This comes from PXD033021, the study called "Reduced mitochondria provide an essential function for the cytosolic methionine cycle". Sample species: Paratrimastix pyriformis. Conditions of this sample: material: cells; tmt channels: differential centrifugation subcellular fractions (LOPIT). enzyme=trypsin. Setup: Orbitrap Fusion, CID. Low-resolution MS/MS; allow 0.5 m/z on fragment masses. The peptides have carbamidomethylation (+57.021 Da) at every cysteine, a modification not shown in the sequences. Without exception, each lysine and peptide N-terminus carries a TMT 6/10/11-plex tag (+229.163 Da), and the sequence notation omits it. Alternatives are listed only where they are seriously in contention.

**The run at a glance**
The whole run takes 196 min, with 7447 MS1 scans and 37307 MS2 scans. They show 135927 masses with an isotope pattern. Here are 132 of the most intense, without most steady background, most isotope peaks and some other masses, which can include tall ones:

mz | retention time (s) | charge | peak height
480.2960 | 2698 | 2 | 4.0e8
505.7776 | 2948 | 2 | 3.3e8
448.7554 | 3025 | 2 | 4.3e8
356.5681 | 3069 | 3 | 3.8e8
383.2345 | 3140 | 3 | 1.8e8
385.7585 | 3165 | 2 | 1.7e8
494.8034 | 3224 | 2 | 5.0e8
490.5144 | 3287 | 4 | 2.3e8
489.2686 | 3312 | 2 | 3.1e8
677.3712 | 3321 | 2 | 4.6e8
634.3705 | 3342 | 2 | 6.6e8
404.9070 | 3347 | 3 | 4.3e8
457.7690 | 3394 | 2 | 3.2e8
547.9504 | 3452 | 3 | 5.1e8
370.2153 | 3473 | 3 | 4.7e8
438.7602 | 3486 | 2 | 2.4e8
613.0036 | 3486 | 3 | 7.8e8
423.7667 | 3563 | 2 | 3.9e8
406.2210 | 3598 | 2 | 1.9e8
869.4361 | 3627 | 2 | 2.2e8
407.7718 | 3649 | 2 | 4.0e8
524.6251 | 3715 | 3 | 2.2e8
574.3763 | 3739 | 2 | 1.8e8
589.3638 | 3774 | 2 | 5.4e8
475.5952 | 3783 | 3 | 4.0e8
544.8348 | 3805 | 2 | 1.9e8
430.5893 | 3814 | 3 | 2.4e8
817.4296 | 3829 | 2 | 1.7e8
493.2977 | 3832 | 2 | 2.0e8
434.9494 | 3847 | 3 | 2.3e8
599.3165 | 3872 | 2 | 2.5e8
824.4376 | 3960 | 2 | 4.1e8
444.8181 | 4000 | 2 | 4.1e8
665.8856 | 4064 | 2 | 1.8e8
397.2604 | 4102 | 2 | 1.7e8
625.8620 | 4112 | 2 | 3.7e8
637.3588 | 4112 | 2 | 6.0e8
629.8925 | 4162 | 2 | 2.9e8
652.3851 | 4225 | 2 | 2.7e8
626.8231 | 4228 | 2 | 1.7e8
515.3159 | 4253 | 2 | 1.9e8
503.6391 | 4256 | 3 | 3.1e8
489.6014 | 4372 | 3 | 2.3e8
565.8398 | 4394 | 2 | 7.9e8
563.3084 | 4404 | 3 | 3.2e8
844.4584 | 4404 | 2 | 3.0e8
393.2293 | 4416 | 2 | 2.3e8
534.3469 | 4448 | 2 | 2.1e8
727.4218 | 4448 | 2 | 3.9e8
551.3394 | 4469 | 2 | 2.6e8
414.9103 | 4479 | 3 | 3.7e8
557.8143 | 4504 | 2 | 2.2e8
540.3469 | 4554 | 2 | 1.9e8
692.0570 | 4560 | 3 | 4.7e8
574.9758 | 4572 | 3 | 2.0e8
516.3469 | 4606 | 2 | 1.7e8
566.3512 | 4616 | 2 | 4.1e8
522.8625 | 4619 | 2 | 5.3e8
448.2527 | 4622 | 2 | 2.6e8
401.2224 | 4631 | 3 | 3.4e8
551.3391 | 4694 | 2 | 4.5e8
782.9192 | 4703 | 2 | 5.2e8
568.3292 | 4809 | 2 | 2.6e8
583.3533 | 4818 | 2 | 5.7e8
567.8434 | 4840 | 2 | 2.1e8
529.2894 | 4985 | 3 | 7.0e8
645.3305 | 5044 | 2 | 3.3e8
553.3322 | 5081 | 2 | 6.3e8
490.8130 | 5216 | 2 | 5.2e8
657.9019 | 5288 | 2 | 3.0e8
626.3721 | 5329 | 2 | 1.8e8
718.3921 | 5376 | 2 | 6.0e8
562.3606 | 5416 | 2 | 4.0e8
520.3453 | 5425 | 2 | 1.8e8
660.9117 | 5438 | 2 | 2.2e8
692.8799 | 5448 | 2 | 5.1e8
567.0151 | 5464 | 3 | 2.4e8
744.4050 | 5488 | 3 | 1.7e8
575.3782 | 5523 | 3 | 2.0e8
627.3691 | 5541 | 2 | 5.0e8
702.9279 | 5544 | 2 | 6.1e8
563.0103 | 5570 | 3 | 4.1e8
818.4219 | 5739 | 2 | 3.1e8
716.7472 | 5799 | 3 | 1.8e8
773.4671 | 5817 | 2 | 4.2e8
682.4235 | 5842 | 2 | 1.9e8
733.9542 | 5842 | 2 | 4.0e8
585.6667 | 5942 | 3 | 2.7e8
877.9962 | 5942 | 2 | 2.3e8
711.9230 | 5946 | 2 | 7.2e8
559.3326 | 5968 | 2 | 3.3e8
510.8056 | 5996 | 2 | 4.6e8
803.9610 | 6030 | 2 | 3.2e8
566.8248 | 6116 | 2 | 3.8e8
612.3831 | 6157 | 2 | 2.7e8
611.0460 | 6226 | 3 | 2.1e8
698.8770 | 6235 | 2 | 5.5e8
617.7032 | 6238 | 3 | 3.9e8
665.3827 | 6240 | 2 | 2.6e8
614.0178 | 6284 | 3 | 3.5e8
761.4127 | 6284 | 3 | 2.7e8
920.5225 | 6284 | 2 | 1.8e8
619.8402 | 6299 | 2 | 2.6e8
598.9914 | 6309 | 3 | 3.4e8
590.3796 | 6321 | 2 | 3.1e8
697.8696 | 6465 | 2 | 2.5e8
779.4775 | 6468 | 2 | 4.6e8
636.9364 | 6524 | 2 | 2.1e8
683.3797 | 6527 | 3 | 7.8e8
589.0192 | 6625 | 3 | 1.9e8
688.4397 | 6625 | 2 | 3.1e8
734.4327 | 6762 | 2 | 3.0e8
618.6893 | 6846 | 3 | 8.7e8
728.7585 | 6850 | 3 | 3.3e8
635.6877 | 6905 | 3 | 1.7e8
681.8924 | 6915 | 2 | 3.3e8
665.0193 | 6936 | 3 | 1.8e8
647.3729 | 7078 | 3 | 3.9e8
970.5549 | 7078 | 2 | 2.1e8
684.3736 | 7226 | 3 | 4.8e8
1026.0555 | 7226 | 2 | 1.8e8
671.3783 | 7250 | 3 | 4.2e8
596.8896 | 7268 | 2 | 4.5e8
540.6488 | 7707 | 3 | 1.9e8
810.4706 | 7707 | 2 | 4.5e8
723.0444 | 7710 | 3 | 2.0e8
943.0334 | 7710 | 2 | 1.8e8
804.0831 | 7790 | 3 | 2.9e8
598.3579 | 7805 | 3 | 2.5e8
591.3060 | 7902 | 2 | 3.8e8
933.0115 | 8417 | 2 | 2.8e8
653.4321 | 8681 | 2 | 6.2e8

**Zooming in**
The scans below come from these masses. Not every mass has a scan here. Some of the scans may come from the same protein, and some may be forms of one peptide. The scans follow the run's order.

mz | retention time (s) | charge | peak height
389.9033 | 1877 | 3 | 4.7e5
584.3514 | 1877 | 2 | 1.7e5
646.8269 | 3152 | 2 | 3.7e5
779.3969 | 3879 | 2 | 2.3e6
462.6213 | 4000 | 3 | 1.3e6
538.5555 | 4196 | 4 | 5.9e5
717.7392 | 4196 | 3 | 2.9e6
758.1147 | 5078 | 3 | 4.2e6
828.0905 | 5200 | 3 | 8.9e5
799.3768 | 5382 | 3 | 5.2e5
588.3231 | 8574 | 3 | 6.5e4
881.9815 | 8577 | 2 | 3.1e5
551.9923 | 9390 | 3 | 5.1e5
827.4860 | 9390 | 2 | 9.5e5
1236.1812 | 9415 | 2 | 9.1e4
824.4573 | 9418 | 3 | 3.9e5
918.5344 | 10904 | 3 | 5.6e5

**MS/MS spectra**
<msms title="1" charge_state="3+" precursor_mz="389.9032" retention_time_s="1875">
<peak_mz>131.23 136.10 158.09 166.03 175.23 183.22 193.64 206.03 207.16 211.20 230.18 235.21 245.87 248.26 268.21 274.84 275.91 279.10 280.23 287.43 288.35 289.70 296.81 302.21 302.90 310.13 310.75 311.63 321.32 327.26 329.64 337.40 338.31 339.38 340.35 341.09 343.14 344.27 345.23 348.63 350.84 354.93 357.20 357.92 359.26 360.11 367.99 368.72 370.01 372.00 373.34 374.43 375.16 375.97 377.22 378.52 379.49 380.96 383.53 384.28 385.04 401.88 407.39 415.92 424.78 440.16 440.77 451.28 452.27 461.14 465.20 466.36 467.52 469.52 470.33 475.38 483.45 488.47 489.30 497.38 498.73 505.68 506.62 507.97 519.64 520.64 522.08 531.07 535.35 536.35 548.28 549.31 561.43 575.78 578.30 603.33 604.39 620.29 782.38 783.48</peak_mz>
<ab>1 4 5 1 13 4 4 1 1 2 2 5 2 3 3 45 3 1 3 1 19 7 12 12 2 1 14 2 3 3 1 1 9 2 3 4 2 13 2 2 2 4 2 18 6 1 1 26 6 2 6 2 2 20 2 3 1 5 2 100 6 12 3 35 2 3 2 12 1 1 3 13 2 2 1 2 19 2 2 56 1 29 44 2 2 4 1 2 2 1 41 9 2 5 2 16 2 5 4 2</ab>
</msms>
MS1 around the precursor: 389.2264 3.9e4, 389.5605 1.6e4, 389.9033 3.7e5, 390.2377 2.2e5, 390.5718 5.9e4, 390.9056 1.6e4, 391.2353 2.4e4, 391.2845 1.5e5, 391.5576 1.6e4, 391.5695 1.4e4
Sequences that fit:
* RPHPLYR: 99%
Protein: Adenylate kinase 7 (PAPYR_3531, A0ABQ8UMS1)
Labelled peaks: 384.28 prec-H2O^3+; 497.38 b(6)^2+; 274.84 y(4)^2+; 548.28 y(4); 415.92 b(5)^2+; 483.45 b(2); 310.75 b(3)^2+; 175.23 y(1); 466.36 b(2)-NH3; 451.28 y(3); 338.31 y(2); 549.31 y(4) iso1; 359.26 b(4)^2+; 136.10 immonium Y; 467.52 b(2)-NH3 iso1; 452.27 y(3) iso1

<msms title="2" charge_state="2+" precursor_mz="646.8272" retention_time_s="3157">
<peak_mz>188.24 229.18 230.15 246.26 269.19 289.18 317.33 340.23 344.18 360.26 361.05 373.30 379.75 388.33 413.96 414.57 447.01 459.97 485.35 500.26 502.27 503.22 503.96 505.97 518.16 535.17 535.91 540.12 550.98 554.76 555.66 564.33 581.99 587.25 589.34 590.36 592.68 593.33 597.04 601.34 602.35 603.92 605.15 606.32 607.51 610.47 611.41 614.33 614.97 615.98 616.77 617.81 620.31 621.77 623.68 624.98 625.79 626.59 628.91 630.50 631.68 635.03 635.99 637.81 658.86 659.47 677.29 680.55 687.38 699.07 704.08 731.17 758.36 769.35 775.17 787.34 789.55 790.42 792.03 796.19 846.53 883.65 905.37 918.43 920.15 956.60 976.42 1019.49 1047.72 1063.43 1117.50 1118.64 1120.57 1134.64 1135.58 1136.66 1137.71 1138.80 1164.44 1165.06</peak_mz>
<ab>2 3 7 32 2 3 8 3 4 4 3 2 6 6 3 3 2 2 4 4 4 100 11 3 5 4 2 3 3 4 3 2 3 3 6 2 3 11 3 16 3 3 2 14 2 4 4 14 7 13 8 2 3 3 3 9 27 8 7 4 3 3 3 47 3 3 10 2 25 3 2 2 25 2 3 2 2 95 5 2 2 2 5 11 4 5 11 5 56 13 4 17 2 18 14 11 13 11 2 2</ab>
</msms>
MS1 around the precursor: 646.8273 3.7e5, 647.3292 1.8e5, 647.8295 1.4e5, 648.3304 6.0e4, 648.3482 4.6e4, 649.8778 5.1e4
Sequences that fit:
* SADLAACEAR: 99%
Protein: ATP-dependent rRNA helicase RRP3 (PAPYR_2533, A0ABQ8URX5)
Labelled peaks: 503.22 b(3); 790.42 y(7); 637.81 prec-H2O^2+; 246.26 y(2); 687.38 b(5); 758.36 b(6); 1118.64 b(9); 606.32 y(5); 976.42 y(9); 918.43 b(7); 677.29 y(6); 317.33 b(1); 388.33 b(2); 905.37 y(8); 1019.49 a(8); 518.16 y(4)-NH3; 360.26 a(2); 535.17 y(4); 289.18 a(1); 607.51 y(5) iso1

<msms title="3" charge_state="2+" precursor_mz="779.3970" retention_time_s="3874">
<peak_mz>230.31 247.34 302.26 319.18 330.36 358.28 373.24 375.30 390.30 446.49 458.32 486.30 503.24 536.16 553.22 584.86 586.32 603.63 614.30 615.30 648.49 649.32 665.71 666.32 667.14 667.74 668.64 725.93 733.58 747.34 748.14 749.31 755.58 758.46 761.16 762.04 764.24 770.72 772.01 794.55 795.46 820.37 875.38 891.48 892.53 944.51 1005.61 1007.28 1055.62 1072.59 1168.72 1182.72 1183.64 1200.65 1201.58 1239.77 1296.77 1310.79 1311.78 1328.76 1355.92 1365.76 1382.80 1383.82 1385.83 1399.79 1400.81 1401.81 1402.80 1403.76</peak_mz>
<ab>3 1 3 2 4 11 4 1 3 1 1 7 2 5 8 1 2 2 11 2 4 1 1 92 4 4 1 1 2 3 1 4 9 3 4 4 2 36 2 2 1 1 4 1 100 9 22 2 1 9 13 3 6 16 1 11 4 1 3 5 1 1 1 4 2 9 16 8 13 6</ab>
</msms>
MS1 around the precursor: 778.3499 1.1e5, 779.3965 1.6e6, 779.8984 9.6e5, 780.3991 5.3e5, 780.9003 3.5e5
Sequences that fit:
* QQQYDIYAGSR: 99%
Protein: Adenylate kinase 7 (PAPYR_3531, A0ABQ8UMS1)
Labelled peaks: 892.53 b(5); 666.32 y(6); 770.72 prec-H2O^2+; 1005.61 b(6); 1200.65 y(10); 1168.72 b(7); 358.28 b(1); 614.30 b(3); 1239.77 b(8); 944.51 y(8); 1072.59 y(9); 553.22 y(5); 486.30 b(2); 1183.64 y(10)-NH3; 330.36 a(1); 667.14 y(6) iso1; 1296.77 b(9); 1383.82 b(10); 875.38 b(5)-NH3; 373.24 y(4)-NH3; 648.49 y(6)-H2O; 390.30 y(4); 1182.72 y(10)-H2O; 302.26 y(3)-NH3; 319.18 y(3); 586.32 a(3); 615.30 b(3) iso1; 1365.76 b(10)-H2O; 1201.58 y(10) iso1

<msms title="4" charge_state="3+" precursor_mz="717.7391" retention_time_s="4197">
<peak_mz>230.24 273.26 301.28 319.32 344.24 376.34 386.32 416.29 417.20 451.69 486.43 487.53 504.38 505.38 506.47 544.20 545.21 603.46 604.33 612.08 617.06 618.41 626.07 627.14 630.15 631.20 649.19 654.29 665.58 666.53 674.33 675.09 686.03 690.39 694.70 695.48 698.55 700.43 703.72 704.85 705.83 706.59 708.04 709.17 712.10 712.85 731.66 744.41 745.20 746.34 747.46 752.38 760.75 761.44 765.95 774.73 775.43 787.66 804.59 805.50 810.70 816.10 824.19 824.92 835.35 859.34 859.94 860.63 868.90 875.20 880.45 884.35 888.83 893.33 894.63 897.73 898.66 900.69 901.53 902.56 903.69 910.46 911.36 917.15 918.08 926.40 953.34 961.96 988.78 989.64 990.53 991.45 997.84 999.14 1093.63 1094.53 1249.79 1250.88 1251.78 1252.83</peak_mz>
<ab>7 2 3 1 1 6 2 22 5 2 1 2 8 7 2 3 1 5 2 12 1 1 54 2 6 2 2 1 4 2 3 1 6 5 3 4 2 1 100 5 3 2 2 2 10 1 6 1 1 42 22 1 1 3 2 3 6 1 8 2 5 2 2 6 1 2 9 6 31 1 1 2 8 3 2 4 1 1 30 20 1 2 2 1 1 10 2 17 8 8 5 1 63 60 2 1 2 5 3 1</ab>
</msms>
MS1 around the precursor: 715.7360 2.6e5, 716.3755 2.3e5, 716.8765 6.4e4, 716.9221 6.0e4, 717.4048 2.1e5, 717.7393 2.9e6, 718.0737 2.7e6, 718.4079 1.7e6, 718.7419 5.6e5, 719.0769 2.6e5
Sequences that fit:
* ADQSDFKPNSVQK: 99%
Protein: Adenylate kinase 7 (PAPYR_3531, A0ABQ8UMS1)
Labelled peaks: 703.72 y(8)^2+; 626.07 b(7)^2+; 746.34 b(5); 868.90 y(11)^2+; 901.53 y(6); 416.29 b(2); 747.46 b(5) iso1; 902.56 y(6) iso1; 612.08 y(12)-H2O^3+ or y(12)-NH3^3+; 712.10 prec-H2O^3+; 926.40 y(12)^2+; 859.94 y(11)-NH3^2+ or y(11)-H2O^2+; 504.38 y(2); 888.83 b(12)^2+; 630.15 y(7)^2+; 731.66 b(9)^2+; 376.34 y(1); 690.39 y(4); 603.46 y(3); 417.20 b(2) iso1; 893.33 b(6); 544.20 b(3); 301.28 b(1); 674.33 b(8)^2+; 604.33 y(3) iso1; 545.21 b(3) iso1

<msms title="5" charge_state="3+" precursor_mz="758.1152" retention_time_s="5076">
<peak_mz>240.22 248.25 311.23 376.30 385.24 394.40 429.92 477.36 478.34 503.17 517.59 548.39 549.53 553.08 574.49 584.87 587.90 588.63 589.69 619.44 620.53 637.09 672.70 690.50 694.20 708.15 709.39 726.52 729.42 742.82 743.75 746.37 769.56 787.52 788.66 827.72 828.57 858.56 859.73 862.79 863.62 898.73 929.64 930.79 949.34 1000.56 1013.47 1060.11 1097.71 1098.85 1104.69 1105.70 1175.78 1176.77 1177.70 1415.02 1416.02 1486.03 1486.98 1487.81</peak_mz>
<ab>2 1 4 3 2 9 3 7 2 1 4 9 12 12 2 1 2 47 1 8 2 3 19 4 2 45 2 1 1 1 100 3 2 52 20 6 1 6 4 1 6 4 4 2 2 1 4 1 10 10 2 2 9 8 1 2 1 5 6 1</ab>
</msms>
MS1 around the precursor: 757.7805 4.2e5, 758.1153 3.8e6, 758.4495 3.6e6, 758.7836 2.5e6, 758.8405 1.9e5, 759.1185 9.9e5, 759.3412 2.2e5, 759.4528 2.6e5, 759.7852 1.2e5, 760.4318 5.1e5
Sequences that fit: not identified

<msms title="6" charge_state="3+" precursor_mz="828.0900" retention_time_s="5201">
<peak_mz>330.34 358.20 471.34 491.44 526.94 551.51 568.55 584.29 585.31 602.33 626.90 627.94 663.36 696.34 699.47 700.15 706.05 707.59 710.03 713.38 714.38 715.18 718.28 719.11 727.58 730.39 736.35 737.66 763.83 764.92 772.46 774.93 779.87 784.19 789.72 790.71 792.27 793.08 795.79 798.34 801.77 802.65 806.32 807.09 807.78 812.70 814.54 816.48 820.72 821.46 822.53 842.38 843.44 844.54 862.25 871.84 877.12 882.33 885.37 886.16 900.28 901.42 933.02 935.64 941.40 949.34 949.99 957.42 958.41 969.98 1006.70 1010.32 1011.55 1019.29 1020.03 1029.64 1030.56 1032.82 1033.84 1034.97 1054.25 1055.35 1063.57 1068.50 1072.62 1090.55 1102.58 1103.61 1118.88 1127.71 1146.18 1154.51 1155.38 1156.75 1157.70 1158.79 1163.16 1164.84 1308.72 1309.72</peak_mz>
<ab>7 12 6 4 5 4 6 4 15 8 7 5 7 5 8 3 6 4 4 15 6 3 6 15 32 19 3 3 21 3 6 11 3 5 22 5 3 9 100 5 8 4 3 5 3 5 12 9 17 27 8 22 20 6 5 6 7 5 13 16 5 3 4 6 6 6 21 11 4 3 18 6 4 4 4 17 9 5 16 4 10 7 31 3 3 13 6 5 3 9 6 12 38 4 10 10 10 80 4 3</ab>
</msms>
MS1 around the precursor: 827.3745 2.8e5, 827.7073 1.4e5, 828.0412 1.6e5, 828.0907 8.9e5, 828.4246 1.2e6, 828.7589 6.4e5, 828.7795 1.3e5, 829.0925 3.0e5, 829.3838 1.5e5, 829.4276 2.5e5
Sequences that fit:
* QLMQLGEQPRDDEQPAIER: 99%
Protein: RNA helicase (PAPYR_9742, A0ABQ8U7N6)
Labelled peaks: 727.58 y(12)^2+; 842.38 y(7); 763.83 b(11)^2+; 730.39 b(4); 1006.70 y(17)^2+; 1029.64 b(7); 820.72 y(14)^2+ or b(12)^2+; 1033.84 b(16)^2+; 585.31 y(5); 713.38 y(6); 1090.55 b(17)^2+; 885.37 b(13)^2+; 358.20 b(1); 1154.51 b(18)^2+; 957.42 y(8); 1157.70 b(8); 1030.56 b(7) iso1; 602.33 b(3); 663.36 y(11)^2+; 471.34 b(2); 714.38 y(6) iso1; 696.34 y(6)-NH3; 584.29 b(3)-H2O; 958.41 y(8) iso1; 1072.62 y(9)

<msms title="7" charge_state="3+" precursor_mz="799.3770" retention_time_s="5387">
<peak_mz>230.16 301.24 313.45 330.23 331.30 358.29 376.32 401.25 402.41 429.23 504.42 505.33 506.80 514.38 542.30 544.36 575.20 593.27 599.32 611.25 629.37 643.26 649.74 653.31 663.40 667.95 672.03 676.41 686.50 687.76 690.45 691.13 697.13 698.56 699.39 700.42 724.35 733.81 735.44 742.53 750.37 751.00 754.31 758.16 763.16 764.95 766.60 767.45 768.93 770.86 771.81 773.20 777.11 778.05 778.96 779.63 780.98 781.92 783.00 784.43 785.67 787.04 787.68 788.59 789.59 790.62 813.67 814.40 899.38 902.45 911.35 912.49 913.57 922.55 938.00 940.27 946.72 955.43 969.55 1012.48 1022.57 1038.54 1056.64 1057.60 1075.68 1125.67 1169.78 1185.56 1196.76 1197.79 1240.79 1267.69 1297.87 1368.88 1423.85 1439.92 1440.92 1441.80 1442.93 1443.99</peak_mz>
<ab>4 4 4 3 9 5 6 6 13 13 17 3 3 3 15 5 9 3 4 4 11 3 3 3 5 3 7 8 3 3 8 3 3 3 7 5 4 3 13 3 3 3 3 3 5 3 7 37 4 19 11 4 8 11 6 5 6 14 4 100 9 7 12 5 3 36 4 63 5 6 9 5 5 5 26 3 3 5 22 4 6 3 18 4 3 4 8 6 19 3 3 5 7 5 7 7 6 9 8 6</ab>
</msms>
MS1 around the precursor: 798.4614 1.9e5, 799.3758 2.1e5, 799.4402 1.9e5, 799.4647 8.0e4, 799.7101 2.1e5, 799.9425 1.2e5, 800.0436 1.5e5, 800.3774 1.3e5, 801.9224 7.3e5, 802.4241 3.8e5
Sequences that fit:
* SGVASCCAYGTMDMTAQK: 90%
Protein: RNA helicase (PAPYR_9742, A0ABQ8U7N6)
Labelled peaks: 938.00 b(16)-H2O^2+; 504.42 y(2); 911.35 b(15)^2+; 575.20 y(3); 676.41 y(4); 376.32 y(1); 1022.57 b(8); 1185.56 b(9); 922.55 y(6); 358.29 y(1)-H2O; 544.36 b(4); 505.33 y(2) iso1

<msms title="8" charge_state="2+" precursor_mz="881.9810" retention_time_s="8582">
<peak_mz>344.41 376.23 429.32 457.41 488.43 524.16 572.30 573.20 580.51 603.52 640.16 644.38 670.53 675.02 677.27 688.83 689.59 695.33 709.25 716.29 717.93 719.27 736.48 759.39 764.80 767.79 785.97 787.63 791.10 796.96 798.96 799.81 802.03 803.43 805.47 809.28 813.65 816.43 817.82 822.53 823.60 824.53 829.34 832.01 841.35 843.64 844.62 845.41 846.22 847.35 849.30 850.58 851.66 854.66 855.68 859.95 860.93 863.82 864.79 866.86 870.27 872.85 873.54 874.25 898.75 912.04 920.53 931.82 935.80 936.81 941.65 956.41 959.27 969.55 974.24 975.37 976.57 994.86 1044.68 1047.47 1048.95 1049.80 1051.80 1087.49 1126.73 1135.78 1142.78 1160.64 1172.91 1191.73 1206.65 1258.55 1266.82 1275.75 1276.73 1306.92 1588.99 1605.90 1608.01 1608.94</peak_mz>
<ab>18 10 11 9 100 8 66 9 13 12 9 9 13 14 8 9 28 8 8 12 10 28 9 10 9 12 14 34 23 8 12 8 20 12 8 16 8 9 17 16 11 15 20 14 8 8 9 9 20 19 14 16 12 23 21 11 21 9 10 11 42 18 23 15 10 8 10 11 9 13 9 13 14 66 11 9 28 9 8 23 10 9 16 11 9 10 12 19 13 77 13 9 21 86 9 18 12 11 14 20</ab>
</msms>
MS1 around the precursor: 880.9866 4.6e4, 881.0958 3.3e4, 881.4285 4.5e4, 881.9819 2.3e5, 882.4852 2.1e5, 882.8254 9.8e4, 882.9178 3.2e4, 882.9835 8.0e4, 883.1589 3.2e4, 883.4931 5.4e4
Sequences that fit:
* NLDFQEAIDTIVR: 99%
Protein: ATP-dependent rRNA helicase RRP3 (PAPYR_2533, A0ABQ8URX5)
Labelled peaks: 488.43 y(4); 1275.75 b(9); 1191.73 y(10); 572.30 b(3); 787.63 y(7); 719.27 b(4); 976.57 b(6); 1047.47 b(7); 1160.64 b(8); 344.41 b(1); 1306.92 y(11); 1588.99 b(12); 603.52 y(5); 429.32 a(2); 1276.73 b(9) iso1; 573.20 b(3) iso1; 457.41 b(2); 1044.68 y(9)

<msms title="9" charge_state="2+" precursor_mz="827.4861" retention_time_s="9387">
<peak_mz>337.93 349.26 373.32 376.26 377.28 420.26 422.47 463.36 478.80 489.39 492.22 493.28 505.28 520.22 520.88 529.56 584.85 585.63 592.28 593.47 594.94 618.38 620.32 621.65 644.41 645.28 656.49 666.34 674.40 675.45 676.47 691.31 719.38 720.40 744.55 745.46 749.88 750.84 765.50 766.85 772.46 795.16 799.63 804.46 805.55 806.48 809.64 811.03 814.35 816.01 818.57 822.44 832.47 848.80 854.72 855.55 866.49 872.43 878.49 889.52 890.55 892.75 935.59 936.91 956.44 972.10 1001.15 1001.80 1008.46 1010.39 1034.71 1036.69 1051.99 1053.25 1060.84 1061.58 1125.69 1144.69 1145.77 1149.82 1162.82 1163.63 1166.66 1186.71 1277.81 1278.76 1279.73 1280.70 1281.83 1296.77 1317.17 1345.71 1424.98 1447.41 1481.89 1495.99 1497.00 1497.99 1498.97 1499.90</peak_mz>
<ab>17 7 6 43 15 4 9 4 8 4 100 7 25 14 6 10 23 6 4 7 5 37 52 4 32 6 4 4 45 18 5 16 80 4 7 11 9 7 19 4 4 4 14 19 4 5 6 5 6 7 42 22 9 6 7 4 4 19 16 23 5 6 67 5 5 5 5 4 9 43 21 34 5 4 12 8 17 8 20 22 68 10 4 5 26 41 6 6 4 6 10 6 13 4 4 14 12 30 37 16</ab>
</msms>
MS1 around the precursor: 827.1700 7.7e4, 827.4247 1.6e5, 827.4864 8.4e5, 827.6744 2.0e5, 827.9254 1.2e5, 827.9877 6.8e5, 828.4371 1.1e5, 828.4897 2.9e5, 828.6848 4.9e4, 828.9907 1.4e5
Sequences that fit:
* FDQVLGFLEK: 99%
Protein: GPN-loop GTPase 1 (PAPYR_3078, A0ABQ8UQP3)
Labelled peaks: 492.22 b(2); 719.38 b(4); 1162.82 y(8); 935.59 y(6); 620.32 b(3); 376.26 y(1); 818.57 prec-H2O^2+; 1278.76 b(9); 618.38 y(3); 1036.69 b(7); 1277.81 y(9); 505.28 y(2); 889.52 b(6); 822.44 y(5); 1149.82 b(8); 1034.71 y(7); 1145.77 y(8)-NH3; 765.50 y(4); 804.46 y(5)-H2O or a(5); 872.43 b(6)-NH3; 691.31 a(4); 377.28 b(1); 1163.63 y(8) iso1; 832.47 b(5); 1144.69 y(8)-H2O; 349.26 a(1); 493.28 b(2) iso1; 1279.73 b(9) iso1; 890.55 b(6) iso1; 592.28 a(3); 720.40 b(4) iso1

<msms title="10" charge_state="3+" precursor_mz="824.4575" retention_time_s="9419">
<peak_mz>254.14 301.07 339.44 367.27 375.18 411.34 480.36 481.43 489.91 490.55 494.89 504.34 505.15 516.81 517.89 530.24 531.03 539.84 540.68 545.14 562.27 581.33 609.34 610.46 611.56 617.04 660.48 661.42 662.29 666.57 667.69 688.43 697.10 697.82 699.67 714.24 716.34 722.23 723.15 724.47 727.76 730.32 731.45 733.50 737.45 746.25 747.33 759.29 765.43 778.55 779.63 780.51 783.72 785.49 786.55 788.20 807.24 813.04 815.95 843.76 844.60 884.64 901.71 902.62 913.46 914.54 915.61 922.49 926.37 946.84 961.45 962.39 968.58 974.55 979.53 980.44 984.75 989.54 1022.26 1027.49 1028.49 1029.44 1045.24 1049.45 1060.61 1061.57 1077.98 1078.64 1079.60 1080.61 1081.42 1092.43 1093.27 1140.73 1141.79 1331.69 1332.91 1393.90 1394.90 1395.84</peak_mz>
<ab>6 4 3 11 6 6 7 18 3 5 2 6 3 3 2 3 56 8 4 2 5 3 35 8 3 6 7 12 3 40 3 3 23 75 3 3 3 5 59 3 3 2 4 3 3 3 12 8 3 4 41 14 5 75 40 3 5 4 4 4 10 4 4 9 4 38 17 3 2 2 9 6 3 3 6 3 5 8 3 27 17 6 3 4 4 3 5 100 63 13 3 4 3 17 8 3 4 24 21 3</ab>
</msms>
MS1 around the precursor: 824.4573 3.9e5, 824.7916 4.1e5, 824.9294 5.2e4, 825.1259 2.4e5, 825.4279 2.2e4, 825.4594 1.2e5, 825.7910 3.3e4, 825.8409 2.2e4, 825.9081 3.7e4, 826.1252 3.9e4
Sequences that fit:
* QGFVCGTVPGVLLEPALESLR: 99%
Protein: RNA helicase (PAPYR_9742, A0ABQ8U7N6)
Labelled peaks: 1078.64 b(8); 785.49 y(7); 697.82 y(13)^2+; 1079.60 b(8) iso1; 723.15 b(12)^2+; 779.63 b(13)^2+; 786.55 y(7) iso1; 666.57 b(11)^2+; 914.54 y(8); 1027.49 y(9); 1393.90 y(13); 1394.90 y(13) iso1; 1140.73 y(10); 915.61 y(8) iso1; 1028.49 y(9) iso1; 747.33 y(14)^2+; 661.42 b(4); 961.45 b(7)-H2O; 539.84 b(8)^2+; 1141.79 y(10) iso1; 375.18 y(3); 962.39 b(7)-H2O iso1; 504.34 y(4); 979.53 b(7); 1060.61 b(8)-H2O; 980.44 b(7) iso1; 688.43 y(6); 662.29 b(4) iso1; 1331.69 b(11)

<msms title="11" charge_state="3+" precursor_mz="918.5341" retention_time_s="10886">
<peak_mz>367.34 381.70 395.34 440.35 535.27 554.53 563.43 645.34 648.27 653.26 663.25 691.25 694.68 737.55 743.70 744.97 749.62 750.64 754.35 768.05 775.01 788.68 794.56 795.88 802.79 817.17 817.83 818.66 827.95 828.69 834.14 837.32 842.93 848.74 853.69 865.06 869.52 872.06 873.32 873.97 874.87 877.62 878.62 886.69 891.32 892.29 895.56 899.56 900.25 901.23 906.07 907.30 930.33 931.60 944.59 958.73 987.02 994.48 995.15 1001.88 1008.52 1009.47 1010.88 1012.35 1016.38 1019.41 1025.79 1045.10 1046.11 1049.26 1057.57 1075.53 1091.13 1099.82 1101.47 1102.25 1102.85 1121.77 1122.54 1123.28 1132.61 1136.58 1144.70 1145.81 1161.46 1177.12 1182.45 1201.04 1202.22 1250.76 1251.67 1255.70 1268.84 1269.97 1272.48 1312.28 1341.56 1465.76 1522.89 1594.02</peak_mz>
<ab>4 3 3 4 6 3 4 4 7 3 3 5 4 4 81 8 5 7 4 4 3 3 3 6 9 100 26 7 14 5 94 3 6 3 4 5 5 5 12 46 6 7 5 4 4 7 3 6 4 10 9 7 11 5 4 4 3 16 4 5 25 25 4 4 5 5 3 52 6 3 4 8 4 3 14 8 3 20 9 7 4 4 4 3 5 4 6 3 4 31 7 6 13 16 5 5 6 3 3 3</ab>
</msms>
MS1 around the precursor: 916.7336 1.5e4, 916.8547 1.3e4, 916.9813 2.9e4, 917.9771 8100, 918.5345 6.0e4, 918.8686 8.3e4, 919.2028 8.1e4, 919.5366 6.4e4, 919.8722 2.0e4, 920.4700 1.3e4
Sequences that fit: no confident match

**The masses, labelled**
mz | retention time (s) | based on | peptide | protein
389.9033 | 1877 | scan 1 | RPHPLYR | Adenylate kinase 7 (A0ABQ8UMS1)
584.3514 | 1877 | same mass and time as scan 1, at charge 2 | RPHPLYR | Adenylate kinase 7 (A0ABQ8UMS1)
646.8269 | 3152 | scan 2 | SADLAACEAR | ATP-dependent rRNA helicase RRP3 (A0ABQ8URX5)
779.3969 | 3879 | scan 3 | QQQYDIYAGSR | Adenylate kinase 7 (A0ABQ8UMS1)
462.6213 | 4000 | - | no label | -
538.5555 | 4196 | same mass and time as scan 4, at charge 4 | ADQSDFKPNSVQK | Adenylate kinase 7 (A0ABQ8UMS1)
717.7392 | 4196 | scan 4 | ADQSDFKPNSVQK | Adenylate kinase 7 (A0ABQ8UMS1)
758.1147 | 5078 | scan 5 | no label | -
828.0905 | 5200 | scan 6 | QLMQLGEQPRDDEQPAIER | RNA helicase (A0ABQ8U7N6)
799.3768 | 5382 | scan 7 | SGVASCCAYGTMDMTAQK | RNA helicase (A0ABQ8U7N6)
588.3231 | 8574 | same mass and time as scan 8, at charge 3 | NLDFQEAIDTIVR | ATP-dependent rRNA helicase RRP3 (A0ABQ8URX5)
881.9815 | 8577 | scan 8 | NLDFQEAIDTIVR | ATP-dependent rRNA helicase RRP3 (A0ABQ8URX5)
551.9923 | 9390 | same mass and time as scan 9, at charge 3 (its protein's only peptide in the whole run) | FDQVLGFLEK | GPN-loop GTPase 1 (A0ABQ8UQP3) (rests on one peptide)
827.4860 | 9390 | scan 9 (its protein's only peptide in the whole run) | FDQVLGFLEK | GPN-loop GTPase 1 (A0ABQ8UQP3) (rests on one peptide)
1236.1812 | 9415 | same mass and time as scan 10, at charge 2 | QGFVCGTVPGVLLEPALESLR | RNA helicase (A0ABQ8U7N6)
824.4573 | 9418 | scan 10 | QGFVCGTVPGVLLEPALESLR | RNA helicase (A0ABQ8U7N6)
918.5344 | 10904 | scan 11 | no label | -

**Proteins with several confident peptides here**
- Scans 1, 3 and 4: 3 peptides of Adenylate kinase 7 (PAPYR_3531, A0ABQ8UMS1). These scans cover residues 24-47 and 137-143 of its 667 residues.
- Scans 2 and 8: 2 peptides of ATP-dependent rRNA helicase RRP3 (PAPYR_2533, A0ABQ8URX5). These scans cover residues 186-198 and 1921-1930 of its 2872 residues.
- Scans 6, 7 and 10: 3 peptides of RNA helicase (PAPYR_9742, A0ABQ8U7N6). These scans cover residues 36-54, 135-152 and 256-276 of its 753 residues.